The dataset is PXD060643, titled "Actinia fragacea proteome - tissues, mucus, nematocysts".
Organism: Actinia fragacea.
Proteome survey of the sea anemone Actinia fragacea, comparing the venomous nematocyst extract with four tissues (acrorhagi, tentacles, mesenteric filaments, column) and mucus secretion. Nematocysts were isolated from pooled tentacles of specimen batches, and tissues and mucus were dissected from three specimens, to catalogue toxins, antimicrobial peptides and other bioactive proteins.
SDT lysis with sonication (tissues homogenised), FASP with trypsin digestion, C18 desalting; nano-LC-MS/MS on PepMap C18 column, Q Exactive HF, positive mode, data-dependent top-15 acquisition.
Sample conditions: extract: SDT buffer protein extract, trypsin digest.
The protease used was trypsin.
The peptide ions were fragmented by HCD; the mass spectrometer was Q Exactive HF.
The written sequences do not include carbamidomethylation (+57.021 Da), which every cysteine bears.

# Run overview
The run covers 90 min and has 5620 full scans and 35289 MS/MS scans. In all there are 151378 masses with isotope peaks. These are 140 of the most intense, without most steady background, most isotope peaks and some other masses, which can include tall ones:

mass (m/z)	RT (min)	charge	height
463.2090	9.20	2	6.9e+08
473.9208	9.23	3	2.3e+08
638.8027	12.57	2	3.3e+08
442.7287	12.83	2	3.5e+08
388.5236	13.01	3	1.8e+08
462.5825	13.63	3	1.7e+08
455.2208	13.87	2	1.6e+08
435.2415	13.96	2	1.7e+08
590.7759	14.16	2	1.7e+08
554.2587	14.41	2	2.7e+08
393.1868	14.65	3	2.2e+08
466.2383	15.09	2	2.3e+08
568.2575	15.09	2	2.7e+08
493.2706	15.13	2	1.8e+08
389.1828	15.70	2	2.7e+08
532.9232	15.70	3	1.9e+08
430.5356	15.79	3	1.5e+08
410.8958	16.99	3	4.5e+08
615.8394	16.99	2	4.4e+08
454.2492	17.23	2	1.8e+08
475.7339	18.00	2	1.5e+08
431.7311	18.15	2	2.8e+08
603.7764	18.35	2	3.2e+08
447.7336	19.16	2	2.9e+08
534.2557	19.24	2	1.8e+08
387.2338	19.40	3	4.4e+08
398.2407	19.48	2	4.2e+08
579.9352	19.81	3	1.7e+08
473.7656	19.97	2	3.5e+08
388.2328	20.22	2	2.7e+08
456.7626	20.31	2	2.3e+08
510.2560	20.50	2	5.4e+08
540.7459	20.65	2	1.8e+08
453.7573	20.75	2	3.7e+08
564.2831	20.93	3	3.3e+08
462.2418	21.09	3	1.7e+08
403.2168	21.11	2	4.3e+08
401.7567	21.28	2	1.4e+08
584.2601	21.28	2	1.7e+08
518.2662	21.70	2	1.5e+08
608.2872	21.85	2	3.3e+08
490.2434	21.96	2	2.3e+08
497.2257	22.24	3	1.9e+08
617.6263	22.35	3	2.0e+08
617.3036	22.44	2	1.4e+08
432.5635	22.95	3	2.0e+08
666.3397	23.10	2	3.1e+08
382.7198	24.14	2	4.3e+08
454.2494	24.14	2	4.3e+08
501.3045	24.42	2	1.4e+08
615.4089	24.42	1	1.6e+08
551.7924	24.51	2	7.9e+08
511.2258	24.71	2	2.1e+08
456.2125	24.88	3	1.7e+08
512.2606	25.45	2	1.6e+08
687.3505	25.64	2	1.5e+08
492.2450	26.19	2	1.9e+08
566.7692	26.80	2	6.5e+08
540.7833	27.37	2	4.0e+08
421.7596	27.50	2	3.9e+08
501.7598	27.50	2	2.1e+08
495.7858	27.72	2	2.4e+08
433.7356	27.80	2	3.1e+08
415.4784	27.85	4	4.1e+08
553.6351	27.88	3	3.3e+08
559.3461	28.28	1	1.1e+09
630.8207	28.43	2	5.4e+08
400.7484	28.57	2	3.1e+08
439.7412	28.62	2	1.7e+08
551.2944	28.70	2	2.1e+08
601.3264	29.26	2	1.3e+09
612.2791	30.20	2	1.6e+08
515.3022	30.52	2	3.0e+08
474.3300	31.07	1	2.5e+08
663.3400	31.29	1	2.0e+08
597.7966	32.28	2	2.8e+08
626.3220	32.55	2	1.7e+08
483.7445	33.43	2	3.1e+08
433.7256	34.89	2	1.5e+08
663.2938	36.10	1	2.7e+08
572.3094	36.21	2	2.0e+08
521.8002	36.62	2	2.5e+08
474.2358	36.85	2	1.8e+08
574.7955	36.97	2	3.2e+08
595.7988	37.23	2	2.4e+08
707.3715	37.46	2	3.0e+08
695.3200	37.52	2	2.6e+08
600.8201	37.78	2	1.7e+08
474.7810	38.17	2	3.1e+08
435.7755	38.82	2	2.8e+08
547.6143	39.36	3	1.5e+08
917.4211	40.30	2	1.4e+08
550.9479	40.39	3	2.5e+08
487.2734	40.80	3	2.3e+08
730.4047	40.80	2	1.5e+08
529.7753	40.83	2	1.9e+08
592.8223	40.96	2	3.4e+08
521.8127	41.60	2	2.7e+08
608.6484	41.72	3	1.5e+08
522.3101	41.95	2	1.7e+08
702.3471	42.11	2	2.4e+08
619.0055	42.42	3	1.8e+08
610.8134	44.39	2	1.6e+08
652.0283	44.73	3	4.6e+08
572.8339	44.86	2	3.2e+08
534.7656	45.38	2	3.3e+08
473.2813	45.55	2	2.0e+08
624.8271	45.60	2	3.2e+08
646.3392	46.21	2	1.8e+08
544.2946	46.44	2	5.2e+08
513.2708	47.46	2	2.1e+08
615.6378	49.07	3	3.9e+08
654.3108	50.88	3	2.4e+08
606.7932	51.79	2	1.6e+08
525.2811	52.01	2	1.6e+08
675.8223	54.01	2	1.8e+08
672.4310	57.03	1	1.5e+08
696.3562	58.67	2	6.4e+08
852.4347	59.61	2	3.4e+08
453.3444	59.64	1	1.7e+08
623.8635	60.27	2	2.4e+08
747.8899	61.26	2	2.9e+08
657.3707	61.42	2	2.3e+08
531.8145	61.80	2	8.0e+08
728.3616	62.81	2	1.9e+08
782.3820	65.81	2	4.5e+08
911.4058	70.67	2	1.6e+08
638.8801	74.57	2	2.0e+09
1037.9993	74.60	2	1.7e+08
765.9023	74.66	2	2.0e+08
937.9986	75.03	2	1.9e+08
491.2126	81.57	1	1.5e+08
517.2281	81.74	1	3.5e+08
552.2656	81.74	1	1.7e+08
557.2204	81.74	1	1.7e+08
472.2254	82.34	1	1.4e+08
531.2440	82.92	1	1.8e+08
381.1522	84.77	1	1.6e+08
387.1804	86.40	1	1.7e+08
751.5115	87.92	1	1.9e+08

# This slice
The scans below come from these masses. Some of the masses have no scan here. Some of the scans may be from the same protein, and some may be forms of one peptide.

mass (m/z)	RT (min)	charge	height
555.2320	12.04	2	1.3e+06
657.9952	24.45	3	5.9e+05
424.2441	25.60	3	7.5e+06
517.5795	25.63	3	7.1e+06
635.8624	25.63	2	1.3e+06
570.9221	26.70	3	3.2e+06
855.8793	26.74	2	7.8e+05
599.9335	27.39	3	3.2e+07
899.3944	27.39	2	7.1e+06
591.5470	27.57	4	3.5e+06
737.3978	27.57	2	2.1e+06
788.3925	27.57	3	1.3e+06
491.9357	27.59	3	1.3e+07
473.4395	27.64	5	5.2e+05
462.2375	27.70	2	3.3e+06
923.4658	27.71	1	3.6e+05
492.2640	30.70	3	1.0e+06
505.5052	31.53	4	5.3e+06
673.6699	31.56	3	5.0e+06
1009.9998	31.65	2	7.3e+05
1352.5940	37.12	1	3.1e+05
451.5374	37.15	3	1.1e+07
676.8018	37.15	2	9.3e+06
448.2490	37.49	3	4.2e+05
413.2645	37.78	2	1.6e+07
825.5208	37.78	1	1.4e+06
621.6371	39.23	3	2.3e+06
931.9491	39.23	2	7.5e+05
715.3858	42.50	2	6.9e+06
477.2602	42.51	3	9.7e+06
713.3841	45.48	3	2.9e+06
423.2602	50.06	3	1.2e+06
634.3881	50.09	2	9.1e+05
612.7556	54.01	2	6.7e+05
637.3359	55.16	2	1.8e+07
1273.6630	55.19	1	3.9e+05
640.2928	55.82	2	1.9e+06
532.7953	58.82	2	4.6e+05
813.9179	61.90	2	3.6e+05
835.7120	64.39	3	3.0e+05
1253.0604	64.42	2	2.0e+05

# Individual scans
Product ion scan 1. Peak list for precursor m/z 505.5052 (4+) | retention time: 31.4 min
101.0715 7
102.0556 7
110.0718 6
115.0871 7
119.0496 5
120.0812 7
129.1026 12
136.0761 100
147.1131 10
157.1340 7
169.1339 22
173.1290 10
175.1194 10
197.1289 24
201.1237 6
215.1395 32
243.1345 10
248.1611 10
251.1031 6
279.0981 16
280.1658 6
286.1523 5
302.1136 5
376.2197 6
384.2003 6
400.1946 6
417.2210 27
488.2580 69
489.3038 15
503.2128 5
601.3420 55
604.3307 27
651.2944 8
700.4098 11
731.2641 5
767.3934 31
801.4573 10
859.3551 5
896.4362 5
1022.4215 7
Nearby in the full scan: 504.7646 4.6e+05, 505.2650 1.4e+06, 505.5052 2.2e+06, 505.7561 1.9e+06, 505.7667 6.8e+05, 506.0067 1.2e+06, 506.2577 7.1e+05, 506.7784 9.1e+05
Interpretation: YDEAHDKYPVTVLANQR, 0.99
Source protein: ZP domain-containing protein-like isoform X1 (LOC116301747, A0A6P8IIX6, Actinia tenebrosa)
Assigned peaks: 136.0761 = imm(Y) | 488.2580 = y4 | 601.3420 = y5 | 417.2210 = y3 | 197.1289 = int(PV) | 169.1339 = int(PV-CO) | 279.0981 = b2 | 700.4098 = y6 | 801.4573 = y7 | 175.1194 = y1 | 173.1290 = int(VT-CO) | 651.2944 = b11-H2O²⁺ | 101.0715 = imm(Q) | 102.0556 = imm(E) | 1022.4215 = b8 | 201.1237 = int(VT) | 251.1031 = a2 | 400.1946 = y3-NH3 | 110.0718 = imm(H) | 731.2641 = b6 | 286.1523 = y2-NH3 | 859.3551 = b7

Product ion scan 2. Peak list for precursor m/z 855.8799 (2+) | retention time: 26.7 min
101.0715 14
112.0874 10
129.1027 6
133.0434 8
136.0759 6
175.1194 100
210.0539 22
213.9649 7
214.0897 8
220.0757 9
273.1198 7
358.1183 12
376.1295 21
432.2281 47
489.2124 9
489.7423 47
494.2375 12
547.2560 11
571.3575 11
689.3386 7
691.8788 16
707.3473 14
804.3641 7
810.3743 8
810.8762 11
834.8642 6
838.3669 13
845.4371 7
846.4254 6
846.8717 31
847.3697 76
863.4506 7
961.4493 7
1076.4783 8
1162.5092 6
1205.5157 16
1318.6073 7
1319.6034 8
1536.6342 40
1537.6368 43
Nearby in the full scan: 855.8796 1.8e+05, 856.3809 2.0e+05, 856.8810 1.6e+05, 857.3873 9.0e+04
Interpretation: CSQLEDDRNVGFDR, 0.99
Source protein: ZP domain-containing protein-like isoform X1 (LOC116301747, A0A6P8IIX6, Actinia tenebrosa)
Assigned peaks: 175.1194 = y1 | 847.3697 = parent-NH3²⁺ | 432.2281 = y7²⁺ | 489.7423 = y8²⁺ | 1537.6368 = b13+i | 1536.6342 = b13 | 846.8717 = parent-H2O²⁺ | 376.1295 = b3 | 1205.5157 = y10-NH3 | 101.0715 = imm(Q) | 707.3473 = y6 | 358.1183 = b3-H2O | 494.2375 = y4 | 547.2560 = y9²⁺ | 112.0874 = imm(R-NH3) | 220.0757 = a2 | 489.2124 = b4 | 133.0434 = a1 | 1076.4783 = y9-NH3 | 1319.6034 = y11-NH3+i | 961.4493 = y8-NH3 | 863.4506 = y7 | 273.1198 = y2-NH3 | 845.4371 = y7-H2O | 689.3386 = y6-H2O | 1318.6073 = y11-NH3 | 846.4254 = y7-NH3

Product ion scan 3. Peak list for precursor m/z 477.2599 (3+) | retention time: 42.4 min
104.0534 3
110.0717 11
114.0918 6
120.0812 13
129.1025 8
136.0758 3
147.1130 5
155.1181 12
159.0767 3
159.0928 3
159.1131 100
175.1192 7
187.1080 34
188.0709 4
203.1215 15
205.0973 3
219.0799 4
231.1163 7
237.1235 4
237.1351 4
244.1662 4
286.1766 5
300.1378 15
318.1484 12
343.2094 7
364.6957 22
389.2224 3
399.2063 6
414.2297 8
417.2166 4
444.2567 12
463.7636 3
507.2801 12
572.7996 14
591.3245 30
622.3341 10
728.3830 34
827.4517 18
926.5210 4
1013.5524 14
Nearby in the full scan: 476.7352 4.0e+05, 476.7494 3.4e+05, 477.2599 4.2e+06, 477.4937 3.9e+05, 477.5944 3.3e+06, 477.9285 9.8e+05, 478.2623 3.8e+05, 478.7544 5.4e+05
Interpretation: SVVMSVVHFTPAR, 0.99
Source protein: ZP domain-containing protein-like isoform X1 (LOC116301747, A0A6P8IIX6, Actinia tenebrosa)
Assigned peaks: 159.1131 = a2 | 728.3830 = y6 | 187.1080 = b2 | 591.3245 = y5 | 364.6957 = y6²⁺ | 827.4517 = y7 | 300.1378 = int(VMS-H2O) | 203.1215 = int(VM-CO) | 1013.5524 = y9 | 572.7996 = y10²⁺ | 120.0812 = imm(F) | 318.1484 = int(VMS) | 444.2567 = y4 | 507.2801 = y9²⁺ | 110.0717 = imm(H) | 622.3341 = y11²⁺ | 414.2297 = y7²⁺ | 231.1163 = int(VM) | 343.2094 = y3 | 175.1192 = y1 | 399.2063 = b4-H2O | 286.1766 = b3 | 417.2166 = b4 | 237.1351 = int(VH) | 219.0799 = int(MS) | 926.5210 = y8 | 463.7636 = y8²⁺ | 104.0534 = imm(M) | 389.2224 = a4

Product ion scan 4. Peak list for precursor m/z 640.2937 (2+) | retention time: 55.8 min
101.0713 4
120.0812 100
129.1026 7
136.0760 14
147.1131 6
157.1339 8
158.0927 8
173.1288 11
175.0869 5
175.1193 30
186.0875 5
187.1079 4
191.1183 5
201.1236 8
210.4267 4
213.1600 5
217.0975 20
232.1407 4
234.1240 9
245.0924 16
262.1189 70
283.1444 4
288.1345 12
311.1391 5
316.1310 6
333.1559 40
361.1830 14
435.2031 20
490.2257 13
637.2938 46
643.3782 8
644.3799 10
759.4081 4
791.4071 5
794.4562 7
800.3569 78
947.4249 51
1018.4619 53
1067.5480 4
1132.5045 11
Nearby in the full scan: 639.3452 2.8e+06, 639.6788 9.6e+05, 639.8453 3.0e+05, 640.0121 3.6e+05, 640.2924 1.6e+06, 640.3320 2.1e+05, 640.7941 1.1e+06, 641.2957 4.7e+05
Interpretation: FNAFYFEADR, 0.99
Source protein: ZP domain-containing protein-like isoform X1 (LOC116301747, A0A6P8IIX6, Actinia tenebrosa)
Assigned peaks: 120.0812 = imm(F) | 800.3569 = y6 | 262.1189 = b2 | 1018.4619 = y8 | 947.4249 = y7 | 637.2938 = y5 | 333.1559 = b3 | 175.1193 = y1 | 245.0924 = b2-NH3 | 361.1830 = y3 | 136.0760 = imm(Y) | 490.2257 = y4 | 1132.5045 = y9 | 234.1240 = a2 | 158.0927 = y1-NH3 | 316.1310 = b3-NH3 | 186.0875 = int(NA) | 311.1391 = int(FY) | 283.1444 = int(FY-CO)

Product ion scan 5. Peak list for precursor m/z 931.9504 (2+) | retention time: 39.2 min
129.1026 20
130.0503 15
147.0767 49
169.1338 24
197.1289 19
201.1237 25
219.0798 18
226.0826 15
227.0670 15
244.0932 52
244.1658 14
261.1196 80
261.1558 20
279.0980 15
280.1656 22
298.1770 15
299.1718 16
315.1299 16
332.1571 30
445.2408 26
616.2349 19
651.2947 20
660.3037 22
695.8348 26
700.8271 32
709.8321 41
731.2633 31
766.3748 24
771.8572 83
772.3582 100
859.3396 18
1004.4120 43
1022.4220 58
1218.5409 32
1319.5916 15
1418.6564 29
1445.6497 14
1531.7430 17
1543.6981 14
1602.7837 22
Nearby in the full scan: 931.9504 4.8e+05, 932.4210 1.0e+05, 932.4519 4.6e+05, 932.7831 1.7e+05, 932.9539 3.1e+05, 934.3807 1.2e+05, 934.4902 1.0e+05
Compared with scan 1, the neutral mass is about 156.11 Da lighter. The peaks in common include that scan's b2, b6 and b8. Shifted by that mass: scan 1's y3 to 261.1196 (y2 here), y4 to 332.1571 (y3 here), y5 to 445.2408 (y4 here).
Interpretation: YDEAHDKYPVTVLANQ, 0.99
Source protein: ZP domain-containing protein-like isoform X1 (LOC116301747, A0A6P8IIX6, Actinia tenebrosa)
Assigned peaks: 261.1196 = y2 | 1022.4220 = b8 | 244.0932 = y2-NH3 | 147.0767 = y1 | 1004.4120 = b8-H2O | 709.8321 = b12²⁺ | 700.8271 = b12-H2O²⁺ | 1218.5409 = b10 | 731.2633 = b6 | 332.1571 = y3 | 1418.6564 = b12 | 445.2408 = y4 | 201.1237 = int(VT) | 169.1338 = int(PV-CO) | 766.3748 = b13²⁺ | 660.3037 = b11²⁺ | 280.1656 = int(PVT-H2O) | 1602.7837 = b14 | 651.2947 = b11-H2O²⁺ | 616.2349 = b5 | 197.1289 = int(PV) | 1531.7430 = b13 | 299.1718 = int(LAN) | 315.1299 = y3-NH3 | 279.0980 = b2 | 298.1770 = int(PVT) | 1319.5916 = b11 | 130.0503 = y1-NH3

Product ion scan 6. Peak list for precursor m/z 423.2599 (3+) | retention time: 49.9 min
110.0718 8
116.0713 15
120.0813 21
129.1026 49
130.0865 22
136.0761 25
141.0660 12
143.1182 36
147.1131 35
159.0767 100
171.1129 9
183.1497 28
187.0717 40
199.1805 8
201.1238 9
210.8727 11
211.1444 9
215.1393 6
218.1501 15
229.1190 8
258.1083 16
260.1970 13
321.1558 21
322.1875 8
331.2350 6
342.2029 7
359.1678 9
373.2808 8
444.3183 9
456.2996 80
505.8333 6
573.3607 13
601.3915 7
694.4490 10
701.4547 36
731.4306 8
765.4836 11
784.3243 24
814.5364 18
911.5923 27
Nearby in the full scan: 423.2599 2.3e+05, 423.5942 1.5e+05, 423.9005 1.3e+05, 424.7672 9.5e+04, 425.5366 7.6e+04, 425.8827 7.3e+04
Interpretation: DAAVPLKELLAK, 0.99
Source protein: protein-serine/threonine phosphatase (LOC116293605, A0A6P8HKL3, Actinia tenebrosa)
Assigned peaks: 159.0767 = a2 | 456.2996 = y8²⁺ | 129.1026 = y1-H2O | 187.0717 = b2 | 143.1182 = int(AV-CO) | 701.4547 = y6 | 147.1131 = y1 | 183.1497 = int(PL-CO) | 911.5923 = y8 | 130.0865 = y1-NH3 | 814.5364 = y7 | 258.1083 = b3 | 218.1501 = y2 | 573.3607 = y5 | 694.4490 = int(PLKELL) | 171.1129 = int(AV) | 444.3183 = y4 | 201.1238 = y2-NH3 | 211.1444 = int(PL) | 505.8333 = y9²⁺ | 331.2350 = y3

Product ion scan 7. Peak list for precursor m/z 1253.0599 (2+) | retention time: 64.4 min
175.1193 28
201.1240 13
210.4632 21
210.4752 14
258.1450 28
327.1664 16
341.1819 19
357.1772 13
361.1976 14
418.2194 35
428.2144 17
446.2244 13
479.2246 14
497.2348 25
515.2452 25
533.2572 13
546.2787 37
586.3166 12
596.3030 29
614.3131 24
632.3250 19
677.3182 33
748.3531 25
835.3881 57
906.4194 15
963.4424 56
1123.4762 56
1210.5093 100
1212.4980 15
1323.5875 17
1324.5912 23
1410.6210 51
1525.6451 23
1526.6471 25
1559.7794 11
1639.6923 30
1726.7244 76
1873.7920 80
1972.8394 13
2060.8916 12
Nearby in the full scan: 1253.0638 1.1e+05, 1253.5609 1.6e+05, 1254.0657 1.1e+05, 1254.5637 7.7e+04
Interpretation: TGVTSSVFSNDSLSCGASAMQGWR, 0.99
Source protein: protein-serine/threonine phosphatase (LOC116293605, A0A6P8HKL3, Actinia tenebrosa)
Assigned peaks: 1210.5093 = y11 | 1873.7920 = y17 | 1726.7244 = y16 | 835.3881 = y7 | 963.4424 = y9 | 1123.4762 = y10 | 1410.6210 = y13 | 546.2787 = y4 | 418.2194 = y3 | 677.3182 = y5 | 1639.6923 = y15 | 258.1450 = b3 | 175.1193 = y1 | 748.3531 = y6 | 1526.6471 = y14+i | 515.2452 = b6-H2O | 614.3131 = b7-H2O | 1525.6451 = y14 | 1324.5912 = y12+i | 341.1819 = b4-H2O | 632.3250 = b7 | 1323.5875 = y12 | 428.2144 = b5-H2O | 906.4194 = y8 | 361.1976 = y2 | 533.2572 = b6 | 446.2244 = b5 | 201.1240 = int(VT)

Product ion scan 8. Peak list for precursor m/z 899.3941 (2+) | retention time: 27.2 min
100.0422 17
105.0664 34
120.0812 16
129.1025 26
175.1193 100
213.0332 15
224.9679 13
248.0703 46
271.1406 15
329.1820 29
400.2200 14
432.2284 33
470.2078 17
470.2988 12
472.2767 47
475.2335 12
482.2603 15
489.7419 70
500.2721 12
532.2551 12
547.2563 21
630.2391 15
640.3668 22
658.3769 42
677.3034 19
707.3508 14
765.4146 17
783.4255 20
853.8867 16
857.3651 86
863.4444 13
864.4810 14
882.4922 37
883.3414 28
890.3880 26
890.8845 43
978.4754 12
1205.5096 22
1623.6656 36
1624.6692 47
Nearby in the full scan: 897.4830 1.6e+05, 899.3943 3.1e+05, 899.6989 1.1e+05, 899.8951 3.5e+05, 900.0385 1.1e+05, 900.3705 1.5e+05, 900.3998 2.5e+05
Compared with scan 2, the neutral mass is about 87.03 Da heavier. The peaks in common include scan 2's y1, y6, y7, y7²⁺, y8²⁺ and y9²⁺. Shifted by that mass: that scan's b13 to 1623.6656 (b14 here).
Interpretation: SCSQLEDDRNVGFDR, 0.90
Source protein: ZP domain-containing protein-like isoform X1 (LOC116301747, A0A6P8IIX6, Actinia tenebrosa)
Assigned peaks: 175.1193 = y1 | 489.7419 = y8²⁺ | 1624.6692 = b14+i | 248.0703 = b2 | 890.8845 = parent-NH3²⁺ | 1623.6656 = b14 | 432.2284 = y7²⁺ | 329.1820 = int(SQL) | 890.3880 = parent-H2O²⁺ | 1205.5096 = y10-NH3 | 547.2563 = y9²⁺ | 120.0812 = imm(F) | 271.1406 = int(NVG) | 707.3508 = y6 | 863.4444 = y7 | 978.4754 = y8

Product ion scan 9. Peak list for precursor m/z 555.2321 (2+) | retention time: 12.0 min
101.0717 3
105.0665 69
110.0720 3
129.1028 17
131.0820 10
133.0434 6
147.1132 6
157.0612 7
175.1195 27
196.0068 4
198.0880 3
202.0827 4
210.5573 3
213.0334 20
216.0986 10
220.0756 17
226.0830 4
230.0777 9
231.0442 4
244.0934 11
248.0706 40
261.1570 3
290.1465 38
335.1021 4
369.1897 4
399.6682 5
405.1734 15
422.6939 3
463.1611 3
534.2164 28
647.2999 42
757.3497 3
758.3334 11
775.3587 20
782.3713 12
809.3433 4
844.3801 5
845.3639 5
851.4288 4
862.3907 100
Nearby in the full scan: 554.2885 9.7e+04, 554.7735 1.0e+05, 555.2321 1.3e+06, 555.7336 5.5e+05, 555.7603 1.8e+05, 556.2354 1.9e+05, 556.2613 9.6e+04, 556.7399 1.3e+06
Relative to scan 8, the neutral mass is about 688.32 Da lighter. Recurring here: scan 8's b2 and y1. Shifted by that mass: scan 8's y8 to 290.1465 (y2 here).
Interpretation: SCSQLEDDR, 0.99
Source protein: ZP domain-containing protein-like isoform X1 (LOC116301747, A0A6P8IIX6, Actinia tenebrosa)
Assigned peaks: 862.3907 = y7 | 647.2999 = y5 | 248.0706 = b2 | 290.1465 = y2 | 534.2164 = y4 | 175.1195 = y1 | 775.3587 = y6 | 220.0756 = a2 | 405.1734 = y3 | 758.3334 = y6-NH3 | 216.0986 = int(SQ) | 133.0434 = imm(C(cam)) | 844.3801 = y7-H2O | 845.3639 = y7-NH3 | 335.1021 = b3 | 101.0717 = imm(Q) | 757.3497 = y6-H2O | 422.6939 = y7-H2O²⁺ | 198.0880 = int(SQ-H2O) | 463.1611 = b4

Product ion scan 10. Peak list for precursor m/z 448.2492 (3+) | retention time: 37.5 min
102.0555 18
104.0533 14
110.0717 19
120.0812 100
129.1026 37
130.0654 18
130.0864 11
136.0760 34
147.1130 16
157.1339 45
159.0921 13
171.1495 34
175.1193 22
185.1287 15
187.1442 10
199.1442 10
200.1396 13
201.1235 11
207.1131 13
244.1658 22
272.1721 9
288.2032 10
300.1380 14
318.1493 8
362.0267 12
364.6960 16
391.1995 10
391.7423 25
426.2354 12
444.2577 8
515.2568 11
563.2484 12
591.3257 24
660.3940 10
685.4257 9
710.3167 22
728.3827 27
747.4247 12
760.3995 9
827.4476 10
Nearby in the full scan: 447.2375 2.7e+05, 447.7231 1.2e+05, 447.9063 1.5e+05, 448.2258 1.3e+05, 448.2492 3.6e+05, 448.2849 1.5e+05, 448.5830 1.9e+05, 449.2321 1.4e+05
Against scan 3, the neutral mass is about 87.03 Da lighter. Shared peaks include that scan's y1, y4, y5, y6, y6²⁺ and y7. Moved by the same mass: that scan's b3 to 199.1442 (b2 here).
Interpretation: VVMSVVHFTPAR, 0.98
Source protein: ZP domain-containing protein-like isoform X1 (LOC116301747, A0A6P8IIX6, Actinia tenebrosa)
Assigned peaks: 120.0812 = imm(F) | 171.1495 = a2 | 728.3827 = y6 | 591.3257 = y5 | 175.1193 = y1 | 110.0717 = imm(H) | 364.6960 = y6²⁺ | 300.1380 = int(VMS-H2O) | 104.0533 = imm(M) | 827.4476 = y7 | 199.1442 = b2 | 444.2577 = y4 | 318.1493 = int(VMS)

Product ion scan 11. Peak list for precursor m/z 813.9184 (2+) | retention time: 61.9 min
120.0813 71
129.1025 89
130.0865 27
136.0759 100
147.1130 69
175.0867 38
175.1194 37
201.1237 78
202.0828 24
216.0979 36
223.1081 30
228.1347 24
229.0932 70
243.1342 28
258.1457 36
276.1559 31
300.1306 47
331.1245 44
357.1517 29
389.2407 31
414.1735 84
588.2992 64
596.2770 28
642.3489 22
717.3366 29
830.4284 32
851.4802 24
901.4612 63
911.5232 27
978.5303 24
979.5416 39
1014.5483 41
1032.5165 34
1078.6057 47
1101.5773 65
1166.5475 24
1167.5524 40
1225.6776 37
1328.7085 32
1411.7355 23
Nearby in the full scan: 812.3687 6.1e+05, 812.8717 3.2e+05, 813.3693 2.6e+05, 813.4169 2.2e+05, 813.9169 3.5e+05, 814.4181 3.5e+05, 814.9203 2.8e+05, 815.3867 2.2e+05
Interpretation: DIN[+0.9840]DKEFYVIIEK, 0.85
Source protein: ZP domain-containing protein-like isoform X1 (LOC116301747, A0A6P8IIX6, Actinia tenebrosa)
Assigned peaks: 136.0759 = imm(Y) | 129.1025 = y1-H2O | 201.1237 = a2 | 120.0813 = imm(F) | 147.1130 = y1 | 258.1457 = y2-H2O | 389.2407 = y3 | 276.1559 = y2 | 911.5232 = y7 | 130.0865 = y1-NH3 | 642.3489 = y10²⁺

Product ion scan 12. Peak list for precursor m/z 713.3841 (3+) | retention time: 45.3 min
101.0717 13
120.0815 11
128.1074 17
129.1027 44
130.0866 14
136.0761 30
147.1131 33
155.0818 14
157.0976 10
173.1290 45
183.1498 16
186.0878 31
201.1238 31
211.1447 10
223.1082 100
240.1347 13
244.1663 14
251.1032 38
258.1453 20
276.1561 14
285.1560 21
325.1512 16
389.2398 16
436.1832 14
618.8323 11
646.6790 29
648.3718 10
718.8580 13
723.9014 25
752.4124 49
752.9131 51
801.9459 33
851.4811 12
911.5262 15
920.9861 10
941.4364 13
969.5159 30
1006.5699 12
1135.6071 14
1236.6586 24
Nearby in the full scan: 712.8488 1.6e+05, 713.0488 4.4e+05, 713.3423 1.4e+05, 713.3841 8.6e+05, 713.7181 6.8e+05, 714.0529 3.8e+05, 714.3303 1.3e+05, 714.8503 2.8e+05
Compared with scan 11, this peptide measures about 511.31 Da heavier. Recurring here: that scan's y1, y2, y3 and y7.
Interpretation: VTPSKDINDKEFYVIIEK, 0.90
Source protein: ZP domain-containing protein-like isoform X1 (LOC116301747, A0A6P8IIX6, Actinia tenebrosa)
Assigned peaks: 173.1290 = a2 | 129.1027 = y1-H2O | 147.1131 = y1 | 201.1238 = b2 | 969.5159 = y16²⁺ | 136.0761 = imm(Y) | 646.6790 = y16³⁺ | 258.1453 = y2-H2O | 389.2398 = y3 | 911.5262 = y7 | 130.0866 = y1-NH3 | 276.1561 = y2 | 120.0815 = imm(F) | 920.9861 = y15²⁺
Looks chimeric with: SYGQVVGPITETTRPLYQK (3+), giving 251.1032 = b2 | 436.1832 = b4 | 648.3718 = y5 | 1006.5699 = y8 | 1135.6071 = y9 | 1236.6586 = y10

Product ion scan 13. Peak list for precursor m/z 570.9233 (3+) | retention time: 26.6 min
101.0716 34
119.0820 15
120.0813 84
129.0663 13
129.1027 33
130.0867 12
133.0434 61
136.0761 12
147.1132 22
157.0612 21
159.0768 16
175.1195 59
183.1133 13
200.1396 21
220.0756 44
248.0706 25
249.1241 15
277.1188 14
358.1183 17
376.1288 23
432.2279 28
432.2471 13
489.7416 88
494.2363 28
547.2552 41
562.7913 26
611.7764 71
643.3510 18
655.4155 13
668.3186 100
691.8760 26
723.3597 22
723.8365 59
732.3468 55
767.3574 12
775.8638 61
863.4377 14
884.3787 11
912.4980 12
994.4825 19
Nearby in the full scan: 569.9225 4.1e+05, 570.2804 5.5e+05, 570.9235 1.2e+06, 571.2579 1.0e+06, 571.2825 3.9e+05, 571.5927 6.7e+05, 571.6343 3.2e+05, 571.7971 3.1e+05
Same neutral mass as scan 2, at another charge and at about the same time. Recurring here: that scan's b3, y1, y4, y7²⁺, y8²⁺ and y9²⁺.
Interpretation: CSQLEDDRNVGFDR, 0.99
Source protein: ZP domain-containing protein-like isoform X1 (LOC116301747, A0A6P8IIX6, Actinia tenebrosa)
Assigned peaks: 668.3186 = y11²⁺ | 489.7416 = y8²⁺ | 120.0813 = imm(F) | 611.7764 = y10²⁺ | 775.8638 = y13²⁺ | 133.0434 = a1 | 723.8365 = y12-NH3²⁺ | 175.1195 = y1 | 732.3468 = y12²⁺ | 220.0756 = a2 | 547.2552 = y9²⁺ | 101.0716 = imm(Q) | 432.2279 = y7²⁺ | 494.2363 = y4 | 248.0706 = b2 | 376.1288 = b3 | 358.1183 = b3-H2O | 767.3574 = y13-NH3²⁺

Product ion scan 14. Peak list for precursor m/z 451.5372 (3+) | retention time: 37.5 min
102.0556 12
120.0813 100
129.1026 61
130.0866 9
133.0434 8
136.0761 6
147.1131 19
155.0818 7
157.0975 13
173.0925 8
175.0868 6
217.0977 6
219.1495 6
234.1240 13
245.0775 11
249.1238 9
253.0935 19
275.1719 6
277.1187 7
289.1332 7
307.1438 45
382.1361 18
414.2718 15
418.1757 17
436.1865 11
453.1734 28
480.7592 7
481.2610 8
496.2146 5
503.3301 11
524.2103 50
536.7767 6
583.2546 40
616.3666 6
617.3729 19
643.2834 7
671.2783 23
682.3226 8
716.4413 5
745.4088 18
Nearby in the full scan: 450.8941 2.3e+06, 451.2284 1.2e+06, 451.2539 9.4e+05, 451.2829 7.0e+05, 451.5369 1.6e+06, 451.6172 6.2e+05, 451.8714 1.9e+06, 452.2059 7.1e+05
Interpretation: DHEAAFVFECK, 0.99
Source protein: ZP domain-containing protein-like isoform X1 (LOC116301747, A0A6P8IIX6, Actinia tenebrosa)
Assigned peaks: 120.0813 = imm(F) | 129.1026 = y1-H2O | 524.2103 = b5 | 307.1438 = y2 | 583.2546 = y4 | 453.1734 = b4 | 671.2783 = b6 | 147.1131 = y1 | 253.0935 = b2 | 382.1361 = b3 | 418.1757 = y3-H2O | 102.0556 = imm(E) | 436.1865 = y3 | 130.0866 = y1-NH3 | 249.1238 = int(FE-CO) | 133.0434 = imm(C(cam)) | 682.3226 = y5 | 643.2834 = a6 | 277.1187 = int(FE) | 289.1332 = y2-H2O | 496.2146 = a5

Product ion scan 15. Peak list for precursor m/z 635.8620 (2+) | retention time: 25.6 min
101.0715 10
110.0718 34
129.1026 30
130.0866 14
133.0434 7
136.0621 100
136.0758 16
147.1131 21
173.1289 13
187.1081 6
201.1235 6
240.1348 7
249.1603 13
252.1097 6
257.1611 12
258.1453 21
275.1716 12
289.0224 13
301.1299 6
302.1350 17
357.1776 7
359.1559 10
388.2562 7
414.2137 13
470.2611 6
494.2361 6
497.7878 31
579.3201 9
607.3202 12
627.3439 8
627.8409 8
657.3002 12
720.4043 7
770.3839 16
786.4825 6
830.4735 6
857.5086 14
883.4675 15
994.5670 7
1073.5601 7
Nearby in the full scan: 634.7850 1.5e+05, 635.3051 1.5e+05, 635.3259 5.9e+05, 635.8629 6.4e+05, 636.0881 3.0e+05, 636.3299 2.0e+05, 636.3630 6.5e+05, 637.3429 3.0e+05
Interpretation: IYHNEILIQK, 0.99
Source protein: ZP domain-containing protein-like isoform X1 (LOC116301747, A0A6P8IIX6, Actinia tenebrosa)
Assigned peaks: 110.0718 = imm(H) | 497.7878 = y8²⁺ | 129.1026 = y1-H2O | 147.1131 = y1 | 258.1453 = y2-NH3 | 770.3839 = b6 | 136.0758 = imm(Y) | 883.4675 = b7 | 130.0866 = y1-NH3 | 857.5086 = y7 | 249.1603 = a2 | 414.2137 = b3 | 275.1716 = y2 | 257.1611 = y2-H2O | 657.3002 = b5 | 101.0715 = imm(Q) | 579.3201 = y9²⁺ | 627.8409 = parent-NH3²⁺+i | 627.3439 = parent-NH3²⁺ | 388.2562 = y3 | 994.5670 = y8 | 357.1776 = int(NEI) | 301.1299 = int(YH) | 252.1097 = int(HN) | 470.2611 = int(NEIL) | 494.2361 = int(HNEI)

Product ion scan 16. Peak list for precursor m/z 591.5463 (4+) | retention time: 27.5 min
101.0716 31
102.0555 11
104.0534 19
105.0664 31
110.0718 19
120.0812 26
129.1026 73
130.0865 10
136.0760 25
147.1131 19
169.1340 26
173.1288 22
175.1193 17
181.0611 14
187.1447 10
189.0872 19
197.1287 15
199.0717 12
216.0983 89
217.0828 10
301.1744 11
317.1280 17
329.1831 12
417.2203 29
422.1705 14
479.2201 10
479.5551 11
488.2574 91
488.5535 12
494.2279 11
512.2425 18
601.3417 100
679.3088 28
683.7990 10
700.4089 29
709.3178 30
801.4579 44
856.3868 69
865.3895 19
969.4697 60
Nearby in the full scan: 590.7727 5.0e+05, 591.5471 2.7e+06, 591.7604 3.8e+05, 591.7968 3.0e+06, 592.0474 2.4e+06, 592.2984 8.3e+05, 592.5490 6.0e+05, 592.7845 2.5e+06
Compared with scan 1, the neutral mass is about 344.16 Da heavier. Shared peaks include scan 1's y1, y3, y4, y5, y6 and y7.
Interpretation: SEKYDEAHDKYPVTVLANQR, 0.90
Source protein: ZP domain-containing protein-like isoform X1 (LOC116301747, A0A6P8IIX6, Actinia tenebrosa)
Assigned peaks: 601.3417 = y5 | 488.2574 = y4 | 801.4579 = y7 | 101.0716 = imm(Q) | 417.2203 = y3 | 700.4089 = y6 | 136.0760 = imm(Y) | 110.0718 = imm(H) | 189.0872 = a2 | 175.1193 = y1 | 199.0717 = b2-H2O | 488.5535 = b12³⁺ | 301.1744 = y5²⁺ | 102.0555 = imm(E) | 217.0828 = b2 | 683.7990 = b11²⁺

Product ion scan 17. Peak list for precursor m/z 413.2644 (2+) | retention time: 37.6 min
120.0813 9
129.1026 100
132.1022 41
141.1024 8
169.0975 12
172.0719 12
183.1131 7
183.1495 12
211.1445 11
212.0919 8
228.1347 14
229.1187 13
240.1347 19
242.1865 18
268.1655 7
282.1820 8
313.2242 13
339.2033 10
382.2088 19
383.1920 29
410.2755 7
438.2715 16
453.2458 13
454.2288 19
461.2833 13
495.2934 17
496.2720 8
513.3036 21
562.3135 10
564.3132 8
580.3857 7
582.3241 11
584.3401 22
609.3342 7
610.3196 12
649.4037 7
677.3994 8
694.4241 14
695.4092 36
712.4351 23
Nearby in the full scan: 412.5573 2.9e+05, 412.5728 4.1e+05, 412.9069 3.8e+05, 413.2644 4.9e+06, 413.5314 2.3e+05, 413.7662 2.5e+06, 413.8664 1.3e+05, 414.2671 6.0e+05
Interpretation: IKAPLGNL, 0.99
Source protein: ZP domain-containing protein-like isoform X1 (LOC116301747, A0A6P8IIX6, Actinia tenebrosa)
Assigned peaks: 132.1022 = y1 | 695.4092 = y7-NH3 | 712.4351 = y7 | 584.3401 = y6 | 513.3036 = y5 | 382.2088 = int(PLGN) | 242.1865 = b2 | 228.1347 = y2-H2O | 694.4241 = b7 | 229.1187 = y2-NH3 | 313.2242 = b3 | 339.2033 = b7-NH3²⁺ | 282.1820 = b6-NH3²⁺ | 677.3994 = b7-NH3 | 496.2720 = y5-NH3 | 268.1655 = int(PLG) | 410.2755 = b4 | 580.3857 = b6

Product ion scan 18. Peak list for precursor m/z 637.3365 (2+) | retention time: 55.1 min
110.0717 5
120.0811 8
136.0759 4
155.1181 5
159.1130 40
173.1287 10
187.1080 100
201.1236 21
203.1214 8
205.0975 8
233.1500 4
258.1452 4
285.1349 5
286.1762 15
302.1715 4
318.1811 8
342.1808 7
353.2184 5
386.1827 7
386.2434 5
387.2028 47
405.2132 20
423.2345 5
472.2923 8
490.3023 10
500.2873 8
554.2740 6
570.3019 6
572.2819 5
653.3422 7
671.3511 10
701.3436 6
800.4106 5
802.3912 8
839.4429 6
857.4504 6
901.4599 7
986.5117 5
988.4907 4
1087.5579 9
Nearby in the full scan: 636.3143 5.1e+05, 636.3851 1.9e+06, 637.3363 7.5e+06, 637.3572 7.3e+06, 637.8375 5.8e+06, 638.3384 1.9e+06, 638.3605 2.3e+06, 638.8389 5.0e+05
Against scan 3, this peptide measures about 156.10 Da lighter. Recurring here: scan 3's b2 and b3. Moved by the same mass: scan 3's y6 to 572.2819 (y5 here), y7 to 671.3511 (y6 here), y9 to 857.4504 (y8 here).
Interpretation: SVVMSVVHFTPA, 0.99
Source protein: ZP domain-containing protein-like isoform X1 (LOC116301747, A0A6P8IIX6, Actinia tenebrosa)
Assigned peaks: 187.1080 = b2 | 159.1130 = a2 | 286.1762 = b3 | 671.3511 = y6 | 1087.5579 = b10 | 120.0811 = imm(F) | 386.1827 = int(HFT) | 653.3422 = y6-H2O | 554.2740 = y5-H2O | 839.4429 = b8 | 857.4504 = y8 | 285.1349 = int(HF) | 572.2819 = y5 | 986.5117 = b9 | 110.0717 = imm(H) | 423.2345 = int(SVVH) | 988.4907 = y9

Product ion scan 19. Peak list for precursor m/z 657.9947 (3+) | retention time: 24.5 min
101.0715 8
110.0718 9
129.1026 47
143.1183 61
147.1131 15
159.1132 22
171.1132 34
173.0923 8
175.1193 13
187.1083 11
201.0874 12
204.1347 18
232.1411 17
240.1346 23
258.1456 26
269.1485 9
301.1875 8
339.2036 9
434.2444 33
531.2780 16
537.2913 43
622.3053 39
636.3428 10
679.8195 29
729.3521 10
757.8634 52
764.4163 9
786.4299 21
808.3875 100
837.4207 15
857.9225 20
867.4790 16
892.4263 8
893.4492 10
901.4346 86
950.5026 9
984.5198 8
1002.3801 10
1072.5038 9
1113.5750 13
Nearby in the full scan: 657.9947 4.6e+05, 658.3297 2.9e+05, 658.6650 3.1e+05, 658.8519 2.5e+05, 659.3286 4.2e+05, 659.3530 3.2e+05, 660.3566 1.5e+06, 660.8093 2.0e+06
Interpretation: AVSVTGVDSSSDSPPSARPR, 0.90
Source protein: non-specific serine/threonine protein kinase (LOC116295783, A0A6P8I447, Actinia tenebrosa)
Assigned peaks: 808.3875 = y16²⁺ | 901.4346 = y18²⁺ | 143.1183 = a2 | 757.8634 = y15²⁺ | 622.3053 = y12²⁺ | 171.1132 = b2 | 434.2444 = y8²⁺ | 679.8195 = y13²⁺ | 258.1456 = b3 | 240.1346 = b3-H2O | 159.1132 = int(VS-CO) | 857.9225 = y17²⁺ | 867.4790 = y8 | 175.1193 = y1 | 187.1083 = int(VS) | 729.3521 = y14²⁺ | 339.2036 = b4-H2O | 892.4263 = y18-H2O²⁺

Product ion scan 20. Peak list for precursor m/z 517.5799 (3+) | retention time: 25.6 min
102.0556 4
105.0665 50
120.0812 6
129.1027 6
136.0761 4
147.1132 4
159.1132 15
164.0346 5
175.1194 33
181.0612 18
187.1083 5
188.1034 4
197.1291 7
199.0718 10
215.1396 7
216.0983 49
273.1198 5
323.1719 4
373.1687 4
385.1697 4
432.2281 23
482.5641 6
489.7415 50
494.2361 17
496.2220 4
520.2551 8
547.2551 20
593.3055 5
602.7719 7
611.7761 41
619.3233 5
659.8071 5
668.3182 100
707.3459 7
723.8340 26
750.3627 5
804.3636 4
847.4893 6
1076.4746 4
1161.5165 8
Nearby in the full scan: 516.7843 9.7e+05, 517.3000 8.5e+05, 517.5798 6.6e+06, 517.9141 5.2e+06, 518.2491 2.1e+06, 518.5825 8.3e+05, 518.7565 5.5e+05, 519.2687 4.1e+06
Against scan 2, this peptide measures about 160.03 Da lighter. The peaks in common include scan 2's y1, y4, y6, y7²⁺, y8²⁺ and y9²⁺. Shifted by that mass: that scan's b3 to 216.0983 (b2 here).
Interpretation: SQLEDDRNVGFDR, 0.99
Source protein: ZP domain-containing protein-like isoform X1 (LOC116301747, A0A6P8IIX6, Actinia tenebrosa)
Assigned peaks: 668.3182 = y11²⁺ | 489.7415 = y8²⁺ | 216.0983 = b2 | 611.7761 = y10²⁺ | 175.1194 = y1 | 723.8340 = y12-NH3²⁺ | 432.2281 = y7²⁺ | 547.2551 = y9²⁺ | 494.2361 = y4 | 199.0718 = b2-NH3 | 707.3459 = y6 | 602.7719 = y10-H2O²⁺ | 120.0812 = imm(F) | 273.1198 = y2-NH3 | 659.8071 = y11-NH3²⁺ | 593.3055 = y5 | 102.0556 = imm(E) | 188.1034 = a2 | 1076.4746 = y9-NH3

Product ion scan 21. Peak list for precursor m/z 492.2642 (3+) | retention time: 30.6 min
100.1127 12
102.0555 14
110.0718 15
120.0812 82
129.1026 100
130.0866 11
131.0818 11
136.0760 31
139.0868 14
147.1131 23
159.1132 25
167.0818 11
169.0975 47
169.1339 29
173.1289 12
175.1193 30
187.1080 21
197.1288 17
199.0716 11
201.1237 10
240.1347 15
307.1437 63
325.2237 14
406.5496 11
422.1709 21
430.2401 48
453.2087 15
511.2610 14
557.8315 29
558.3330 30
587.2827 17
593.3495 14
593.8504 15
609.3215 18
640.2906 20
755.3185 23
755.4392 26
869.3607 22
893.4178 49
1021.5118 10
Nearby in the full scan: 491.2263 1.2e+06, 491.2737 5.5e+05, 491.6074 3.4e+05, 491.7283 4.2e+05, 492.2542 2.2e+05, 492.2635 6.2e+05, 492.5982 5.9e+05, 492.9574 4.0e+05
Interpretation: VSAPVKPFQVN[+0.9840]CK, 0.99
Source protein: ZP domain-containing protein-like isoform X1 (LOC116301747, A0A6P8IIX6, Actinia tenebrosa)
Assigned peaks: 129.1026 = y1-H2O | 120.0812 = imm(F) | 307.1437 = y2 | 893.4178 = y7 | 169.0975 = b2-H2O | 169.1339 = int(PV-CO) | 159.1132 = a2 | 147.1131 = y1 | 422.1709 = y3 | 187.1080 = b2 | 609.3215 = y10²⁺ | 197.1288 = int(PV) | 587.2827 = int(PFQVN[+0.9840]) | 240.1347 = b3-H2O | 511.2610 = y8²⁺ | 325.2237 = int(PVK) | 130.0866 = y1-NH3 | 406.5496 = y10³⁺ | 1021.5118 = y8

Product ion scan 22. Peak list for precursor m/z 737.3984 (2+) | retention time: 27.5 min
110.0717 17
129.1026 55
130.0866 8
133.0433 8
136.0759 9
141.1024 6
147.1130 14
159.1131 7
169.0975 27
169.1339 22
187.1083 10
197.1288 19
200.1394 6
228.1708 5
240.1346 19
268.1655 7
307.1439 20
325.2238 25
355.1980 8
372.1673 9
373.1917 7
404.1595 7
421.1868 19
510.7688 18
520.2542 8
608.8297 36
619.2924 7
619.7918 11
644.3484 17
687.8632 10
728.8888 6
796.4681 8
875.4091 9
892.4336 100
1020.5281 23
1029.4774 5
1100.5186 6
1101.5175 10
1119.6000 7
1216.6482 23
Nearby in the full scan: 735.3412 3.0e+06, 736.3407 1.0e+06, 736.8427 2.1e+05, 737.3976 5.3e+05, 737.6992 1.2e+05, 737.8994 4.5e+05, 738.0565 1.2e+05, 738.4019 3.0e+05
Against scan 21, this peptide measures about 0.99 Da lighter. Recurring here: that scan's b2, y1 and y2. Moved by the same mass, divided by the ion's charge: scan 21's y3 to 421.1868, y7 to 892.4336, y8 to 1020.5281, y8²⁺ to 510.7688, y10²⁺ to 608.8297.
Interpretation: VSAPVKPFQVNCK, 0.99
Source protein: ZP domain-containing protein-like isoform X1 (LOC116301747, A0A6P8IIX6, Actinia tenebrosa)
Assigned peaks: 892.4336 = y7 | 129.1026 = y1-H2O | 608.8297 = y10²⁺ | 169.0975 = b2-H2O | 325.2238 = int(PVK) | 1020.5281 = y8 | 1216.6482 = y10 | 169.1339 = int(PV-CO) | 307.1439 = y2 | 421.1868 = y3 | 240.1346 = b3-H2O | 197.1288 = int(PV) | 510.7688 = y8²⁺ | 644.3484 = y11²⁺ | 147.1130 = y1 | 687.8632 = y12²⁺ | 187.1083 = b2 | 875.4091 = y7-NH3 | 130.0866 = y1-NH3 | 520.2542 = y4 | 133.0433 = imm(C(cam)) | 355.1980 = b4 | 1119.6000 = y9 | 268.1655 = int(APV) | 404.1595 = y3-NH3 | 159.1131 = a2 | 728.8888 = parent-NH3²⁺ | 228.1708 = int(VK)

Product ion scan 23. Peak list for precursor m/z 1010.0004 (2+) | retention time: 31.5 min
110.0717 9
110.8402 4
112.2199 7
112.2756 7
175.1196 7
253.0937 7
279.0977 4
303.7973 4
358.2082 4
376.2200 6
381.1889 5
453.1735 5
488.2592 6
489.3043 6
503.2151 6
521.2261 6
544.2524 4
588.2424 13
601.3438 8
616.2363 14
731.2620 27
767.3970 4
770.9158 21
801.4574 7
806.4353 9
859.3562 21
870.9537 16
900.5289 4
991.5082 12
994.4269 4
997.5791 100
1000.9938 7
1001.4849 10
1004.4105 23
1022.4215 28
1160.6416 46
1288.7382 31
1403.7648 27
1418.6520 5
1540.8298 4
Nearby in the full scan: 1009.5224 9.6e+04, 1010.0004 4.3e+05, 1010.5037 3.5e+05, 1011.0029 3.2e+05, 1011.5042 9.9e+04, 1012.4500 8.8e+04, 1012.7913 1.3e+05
Same neutral mass as scan 1, at another charge and at about the same time. Shared peaks include scan 1's b2, b6, b7, b8, y1, y4, y5 and y7.
Interpretation: YDEAHDKYPVTVLANQR, 0.99
Source protein: ZP domain-containing protein-like isoform X1 (LOC116301747, A0A6P8IIX6, Actinia tenebrosa)
Assigned peaks: 997.5791 = y9 | 1160.6416 = y10 | 1288.7382 = y11 | 1022.4215 = b8 | 731.2620 = b6 | 1403.7648 = y12 | 1004.4105 = b8-H2O | 770.9158 = y13²⁺ | 859.3562 = b7 | 870.9537 = y15²⁺ | 616.2363 = b5 | 588.2424 = a5 | 1001.4849 = parent-NH3²⁺ | 806.4353 = y14²⁺ | 110.0717 = imm(H) | 601.3438 = y5 | 253.0937 = int(HD) | 801.4574 = y7 | 1000.9938 = parent-H2O²⁺ | 175.1196 = y1 | 488.2592 = y4 | 381.1889 = int(HDK) | 1418.6520 = b12 | 453.1735 = int(DEAH) | 994.4269 = a8 | 900.5289 = y8 | 544.2524 = int(HDKY) | 1540.8298 = y13 | 279.0977 = b2

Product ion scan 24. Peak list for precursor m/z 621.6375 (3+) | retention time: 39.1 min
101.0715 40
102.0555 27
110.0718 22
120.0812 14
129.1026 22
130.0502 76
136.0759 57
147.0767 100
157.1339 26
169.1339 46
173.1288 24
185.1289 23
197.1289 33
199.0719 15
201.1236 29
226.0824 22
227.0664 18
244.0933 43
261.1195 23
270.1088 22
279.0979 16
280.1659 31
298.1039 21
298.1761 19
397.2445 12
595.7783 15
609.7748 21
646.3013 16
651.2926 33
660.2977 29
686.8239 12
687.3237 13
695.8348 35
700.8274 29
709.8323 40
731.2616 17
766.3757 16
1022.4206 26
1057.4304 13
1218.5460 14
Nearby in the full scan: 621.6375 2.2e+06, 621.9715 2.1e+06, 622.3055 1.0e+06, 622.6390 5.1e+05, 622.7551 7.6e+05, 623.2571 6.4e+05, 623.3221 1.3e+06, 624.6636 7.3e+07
The same neutral mass as scan 5, in a different charge state and at about the same time. The peaks in common include that scan's b6, b8, b10, b11²⁺, b12²⁺, b13²⁺, y1 and y2.
Interpretation: YDEAHDKYPVTVLANQ, 0.99
Source protein: ZP domain-containing protein-like isoform X1 (LOC116301747, A0A6P8IIX6, Actinia tenebrosa)
Assigned peaks: 147.0767 = y1 | 130.0502 = y1-NH3 | 136.0759 = imm(Y) | 169.1339 = int(PV-CO) | 244.0933 = y2-NH3 | 101.0715 = imm(Q) | 709.8323 = b12²⁺ | 197.1289 = int(PV) | 651.2926 = b11-H2O²⁺ | 280.1659 = int(PVT-H2O) | 660.2977 = b11²⁺ | 700.8274 = b12-H2O²⁺ | 201.1236 = int(VT) | 102.0555 = imm(E) | 1022.4206 = b8 | 157.1339 = int(LA-CO) | 173.1288 = int(VT-CO) | 185.1289 = int(LA) | 261.1195 = y2 | 110.0718 = imm(H) | 609.7748 = b10²⁺ | 298.1761 = int(PVT) | 731.2616 = b6 | 279.0979 = b2 | 766.3757 = b13²⁺ | 1218.5460 = b10 | 397.2445 = int(PVTV)

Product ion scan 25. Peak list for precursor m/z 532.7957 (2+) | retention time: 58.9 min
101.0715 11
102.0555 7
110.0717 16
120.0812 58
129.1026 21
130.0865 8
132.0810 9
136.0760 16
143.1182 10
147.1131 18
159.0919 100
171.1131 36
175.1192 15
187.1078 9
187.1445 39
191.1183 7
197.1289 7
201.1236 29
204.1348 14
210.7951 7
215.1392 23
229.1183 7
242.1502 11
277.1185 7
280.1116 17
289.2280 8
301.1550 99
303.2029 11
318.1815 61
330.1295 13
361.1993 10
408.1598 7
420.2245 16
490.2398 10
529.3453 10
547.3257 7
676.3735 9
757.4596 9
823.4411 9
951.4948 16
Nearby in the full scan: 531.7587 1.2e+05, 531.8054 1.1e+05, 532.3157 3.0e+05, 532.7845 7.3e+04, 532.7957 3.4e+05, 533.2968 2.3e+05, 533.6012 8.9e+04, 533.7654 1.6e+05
Interpretation: LGAFEMLVGK, 0.99
Source protein: Eukaryotic translation initiation factor 5 (LOC116294379, A0A6P8HRS7, Actinia tenebrosa)
Assigned peaks: 120.0812 = imm(F) | 171.1131 = b2 | 129.1026 = y1-H2O | 147.1131 = y1 | 951.4948 = y9 | 204.1348 = y2 | 303.2029 = y3 | 242.1502 = b3 | 143.1182 = a2 | 187.1078 = y2-NH3 | 676.3735 = y6 | 823.4411 = y7 | 130.0865 = y1-NH3 | 408.1598 = int(FEM) | 102.0555 = imm(E) | 547.3257 = y5

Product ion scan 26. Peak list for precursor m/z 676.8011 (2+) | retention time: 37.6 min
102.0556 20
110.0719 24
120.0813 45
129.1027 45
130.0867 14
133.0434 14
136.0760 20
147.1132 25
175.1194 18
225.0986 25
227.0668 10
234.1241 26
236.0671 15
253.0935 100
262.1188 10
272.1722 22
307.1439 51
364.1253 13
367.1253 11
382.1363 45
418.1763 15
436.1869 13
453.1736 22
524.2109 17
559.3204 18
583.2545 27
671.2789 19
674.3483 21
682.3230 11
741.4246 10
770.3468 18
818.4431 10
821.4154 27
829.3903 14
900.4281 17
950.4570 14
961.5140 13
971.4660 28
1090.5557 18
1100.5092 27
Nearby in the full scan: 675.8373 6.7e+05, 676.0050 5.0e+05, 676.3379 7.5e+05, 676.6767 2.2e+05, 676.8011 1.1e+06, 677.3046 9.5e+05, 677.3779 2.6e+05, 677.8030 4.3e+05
The same neutral mass as scan 14, at another charge and at about the same time. The peaks in common include that scan's b4, b5, b6, y1, y2, y3, y4 and y5.
Interpretation: DHEAAFVFECK, 0.99
Source protein: ZP domain-containing protein-like isoform X1 (LOC116301747, A0A6P8IIX6, Actinia tenebrosa)
Assigned peaks: 253.0935 = b2 | 307.1439 = y2 | 120.0813 = imm(F) | 382.1363 = b3 | 129.1027 = y1-H2O | 971.4660 = y8 | 1100.5092 = y9 | 583.2545 = y4 | 147.1132 = y1 | 225.0986 = a2 | 110.0719 = imm(H) | 453.1736 = b4 | 102.0556 = imm(E) | 671.2789 = b6 | 770.3468 = b7 | 524.2109 = b5 | 900.4281 = y7 | 418.1763 = y3-H2O | 829.3903 = y6 | 133.0434 = imm(C(cam)) | 130.0867 = y1-NH3 | 436.1869 = y3 | 364.1253 = b3-H2O | 682.3230 = y5

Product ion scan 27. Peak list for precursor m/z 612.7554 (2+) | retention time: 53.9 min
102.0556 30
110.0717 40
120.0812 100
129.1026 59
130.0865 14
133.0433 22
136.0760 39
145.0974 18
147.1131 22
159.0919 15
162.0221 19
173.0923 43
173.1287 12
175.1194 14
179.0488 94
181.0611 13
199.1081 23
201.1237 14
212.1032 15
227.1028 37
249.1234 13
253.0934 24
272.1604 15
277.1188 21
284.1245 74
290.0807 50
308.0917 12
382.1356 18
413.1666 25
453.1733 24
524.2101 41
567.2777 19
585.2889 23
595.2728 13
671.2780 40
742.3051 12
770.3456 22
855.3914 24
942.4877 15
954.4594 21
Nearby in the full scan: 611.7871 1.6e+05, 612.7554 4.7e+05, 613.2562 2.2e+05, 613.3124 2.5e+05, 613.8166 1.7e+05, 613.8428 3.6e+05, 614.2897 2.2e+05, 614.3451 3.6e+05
Compared with scan 26, this peptide measures about 128.09 Da lighter. Shared peaks include scan 26's b2, b3, b4, b5, b6 and b7. Shifted by that mass: that scan's y2 to 179.0488 (y1 here), y3 to 308.0917 (y2 here).
Interpretation: DHEAAFVFEC, 0.99
Source protein: ZP domain-containing protein-like isoform X1 (LOC116301747, A0A6P8IIX6, Actinia tenebrosa)
Assigned peaks: 120.0812 = imm(F) | 179.0488 = y1 | 290.0807 = y2-H2O | 524.2101 = b5 | 671.2780 = b6 | 110.0717 = imm(H) | 102.0556 = imm(E) | 253.0934 = b2 | 453.1733 = b4 | 133.0433 = imm(C(cam)) | 770.3456 = b7 | 277.1188 = int(FE) | 382.1356 = b3 | 249.1234 = int(FE-CO) | 308.0917 = y2

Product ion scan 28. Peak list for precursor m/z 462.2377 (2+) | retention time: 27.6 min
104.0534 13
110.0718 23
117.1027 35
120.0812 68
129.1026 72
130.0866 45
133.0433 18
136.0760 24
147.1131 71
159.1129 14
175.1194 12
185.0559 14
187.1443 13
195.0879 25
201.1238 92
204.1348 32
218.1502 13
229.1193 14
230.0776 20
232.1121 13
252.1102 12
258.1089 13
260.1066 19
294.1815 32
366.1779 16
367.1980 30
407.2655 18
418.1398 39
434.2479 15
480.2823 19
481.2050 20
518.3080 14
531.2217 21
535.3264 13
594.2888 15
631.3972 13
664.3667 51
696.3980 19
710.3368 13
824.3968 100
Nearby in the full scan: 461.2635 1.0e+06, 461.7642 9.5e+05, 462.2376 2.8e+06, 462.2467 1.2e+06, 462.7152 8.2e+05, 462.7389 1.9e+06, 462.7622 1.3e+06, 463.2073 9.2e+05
Interpretation: VCEQLFK, 0.99
Source protein: protein-serine/threonine phosphatase (LOC116293605, A0A6P8HKL3, Actinia tenebrosa)
Assigned peaks: 824.3968 = y6 | 129.1026 = y1-H2O | 147.1131 = y1 | 120.0812 = imm(F) | 664.3667 = y5 | 130.0866 = y1-NH3 | 418.1398 = int(CEQ) | 294.1815 = y2 | 531.2217 = int(CEQL) | 260.1066 = b2 | 133.0433 = imm(C(cam)) | 407.2655 = y3 | 232.1121 = a2 | 535.3264 = y4

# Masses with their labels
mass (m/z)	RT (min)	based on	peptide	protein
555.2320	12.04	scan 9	SCSQLEDDR	ZP domain-containing protein-like isoform X1 (A0A6P8IIX6)
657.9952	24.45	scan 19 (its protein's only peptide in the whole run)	AVSVTGVDSSSDSPPSARPR	non-specific serine/threonine protein kinase (A0A6P8I447) (rests on one peptide)
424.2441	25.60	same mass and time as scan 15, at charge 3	IYHNEILIQK	ZP domain-containing protein-like isoform X1 (A0A6P8IIX6)
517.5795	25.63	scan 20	SQLEDDRNVGFDR	ZP domain-containing protein-like isoform X1 (A0A6P8IIX6)
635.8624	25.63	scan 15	IYHNEILIQK	ZP domain-containing protein-like isoform X1 (A0A6P8IIX6)
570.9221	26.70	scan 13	CSQLEDDRNVGFDR	ZP domain-containing protein-like isoform X1 (A0A6P8IIX6)
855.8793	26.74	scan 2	CSQLEDDRNVGFDR	ZP domain-containing protein-like isoform X1 (A0A6P8IIX6)
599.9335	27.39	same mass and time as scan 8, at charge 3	SCSQLEDDRNVGFDR	ZP domain-containing protein-like isoform X1 (A0A6P8IIX6)
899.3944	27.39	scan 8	SCSQLEDDRNVGFDR	ZP domain-containing protein-like isoform X1 (A0A6P8IIX6)
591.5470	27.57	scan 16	SEKYDEAHDKYPVTVLANQR	ZP domain-containing protein-like isoform X1 (A0A6P8IIX6)
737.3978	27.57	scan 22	VSAPVKPFQVNCK	ZP domain-containing protein-like isoform X1 (A0A6P8IIX6)
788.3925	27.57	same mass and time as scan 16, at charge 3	SEKYDEAHDKYPVTVLANQR	ZP domain-containing protein-like isoform X1 (A0A6P8IIX6)
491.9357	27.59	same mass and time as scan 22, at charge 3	VSAPVKPFQVNCK	ZP domain-containing protein-like isoform X1 (A0A6P8IIX6)
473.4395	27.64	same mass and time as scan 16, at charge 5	SEKYDEAHDKYPVTVLANQR	ZP domain-containing protein-like isoform X1 (A0A6P8IIX6)
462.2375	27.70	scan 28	VCEQLFK	protein-serine/threonine phosphatase (A0A6P8HKL3)
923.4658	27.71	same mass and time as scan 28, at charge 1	VCEQLFK	protein-serine/threonine phosphatase (A0A6P8HKL3)
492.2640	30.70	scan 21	VSAPVKPFQVN[+0.9840]CK	ZP domain-containing protein-like isoform X1 (A0A6P8IIX6)
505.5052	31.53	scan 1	YDEAHDKYPVTVLANQR	ZP domain-containing protein-like isoform X1 (A0A6P8IIX6)
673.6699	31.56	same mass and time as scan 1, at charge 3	YDEAHDKYPVTVLANQR	ZP domain-containing protein-like isoform X1 (A0A6P8IIX6)
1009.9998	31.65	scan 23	YDEAHDKYPVTVLANQR	ZP domain-containing protein-like isoform X1 (A0A6P8IIX6)
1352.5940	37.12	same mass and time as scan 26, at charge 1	DHEAAFVFECK	ZP domain-containing protein-like isoform X1 (A0A6P8IIX6)
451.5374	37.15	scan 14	DHEAAFVFECK	ZP domain-containing protein-like isoform X1 (A0A6P8IIX6)
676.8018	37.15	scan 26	DHEAAFVFECK	ZP domain-containing protein-like isoform X1 (A0A6P8IIX6)
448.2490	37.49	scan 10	VVMSVVHFTPAR	ZP domain-containing protein-like isoform X1 (A0A6P8IIX6)
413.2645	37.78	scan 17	IKAPLGNL	ZP domain-containing protein-like isoform X1 (A0A6P8IIX6)
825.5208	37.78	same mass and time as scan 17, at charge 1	IKAPLGNL	ZP domain-containing protein-like isoform X1 (A0A6P8IIX6)
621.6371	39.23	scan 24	YDEAHDKYPVTVLANQ	ZP domain-containing protein-like isoform X1 (A0A6P8IIX6)
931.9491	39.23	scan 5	YDEAHDKYPVTVLANQ	ZP domain-containing protein-like isoform X1 (A0A6P8IIX6)
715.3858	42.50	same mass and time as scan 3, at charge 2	SVVMSVVHFTPAR	ZP domain-containing protein-like isoform X1 (A0A6P8IIX6)
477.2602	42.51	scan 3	SVVMSVVHFTPAR	ZP domain-containing protein-like isoform X1 (A0A6P8IIX6)
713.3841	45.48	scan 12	VTPSKDINDKEFYVIIEK	ZP domain-containing protein-like isoform X1 (A0A6P8IIX6)
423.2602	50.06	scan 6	DAAVPLKELLAK	protein-serine/threonine phosphatase (A0A6P8HKL3)
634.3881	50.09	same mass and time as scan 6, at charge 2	DAAVPLKELLAK	protein-serine/threonine phosphatase (A0A6P8HKL3)
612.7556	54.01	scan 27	DHEAAFVFEC	ZP domain-containing protein-like isoform X1 (A0A6P8IIX6)
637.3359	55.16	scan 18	SVVMSVVHFTPA	ZP domain-containing protein-like isoform X1 (A0A6P8IIX6)
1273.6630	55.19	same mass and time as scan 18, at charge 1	SVVMSVVHFTPA	ZP domain-containing protein-like isoform X1 (A0A6P8IIX6)
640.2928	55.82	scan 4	FNAFYFEADR	ZP domain-containing protein-like isoform X1 (A0A6P8IIX6)
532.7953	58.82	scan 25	LGAFEMLVGK	Eukaryotic translation initiation factor 5 (A0A6P8HRS7)
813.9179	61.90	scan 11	DIN[+0.9840]DKEFYVIIEK	ZP domain-containing protein-like isoform X1 (A0A6P8IIX6)
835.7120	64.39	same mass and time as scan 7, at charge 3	TGVTSSVFSNDSLSCGASAMQGWR	protein-serine/threonine phosphatase (A0A6P8HKL3)
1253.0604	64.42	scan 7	TGVTSSVFSNDSLSCGASAMQGWR	protein-serine/threonine phosphatase (A0A6P8HKL3)

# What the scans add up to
- Scans 1, 2, 3, 4, 5, 8, 9, 10, 11, 12, 13, 14, 15, 16, 17, 18, 20, 21, 22, 23, 24, 26 and 27: 18 peptides of ZP domain-containing protein-like isoform X1 (LOC116301747, A0A6P8IIX6, Actinia tenebrosa). These scans cover residues 62-69, 281-295, 319-331, 392-401, 415-425, 429-441, 463-482, 505-522 and 544-553 of its 666 residues.
- Scans 6, 7 and 28: 3 peptides of protein-serine/threonine phosphatase (LOC116293605, A0A6P8HKL3, Actinia tenebrosa). These scans cover residues 10-33, 134-145 and 440-446 of its 501 residues.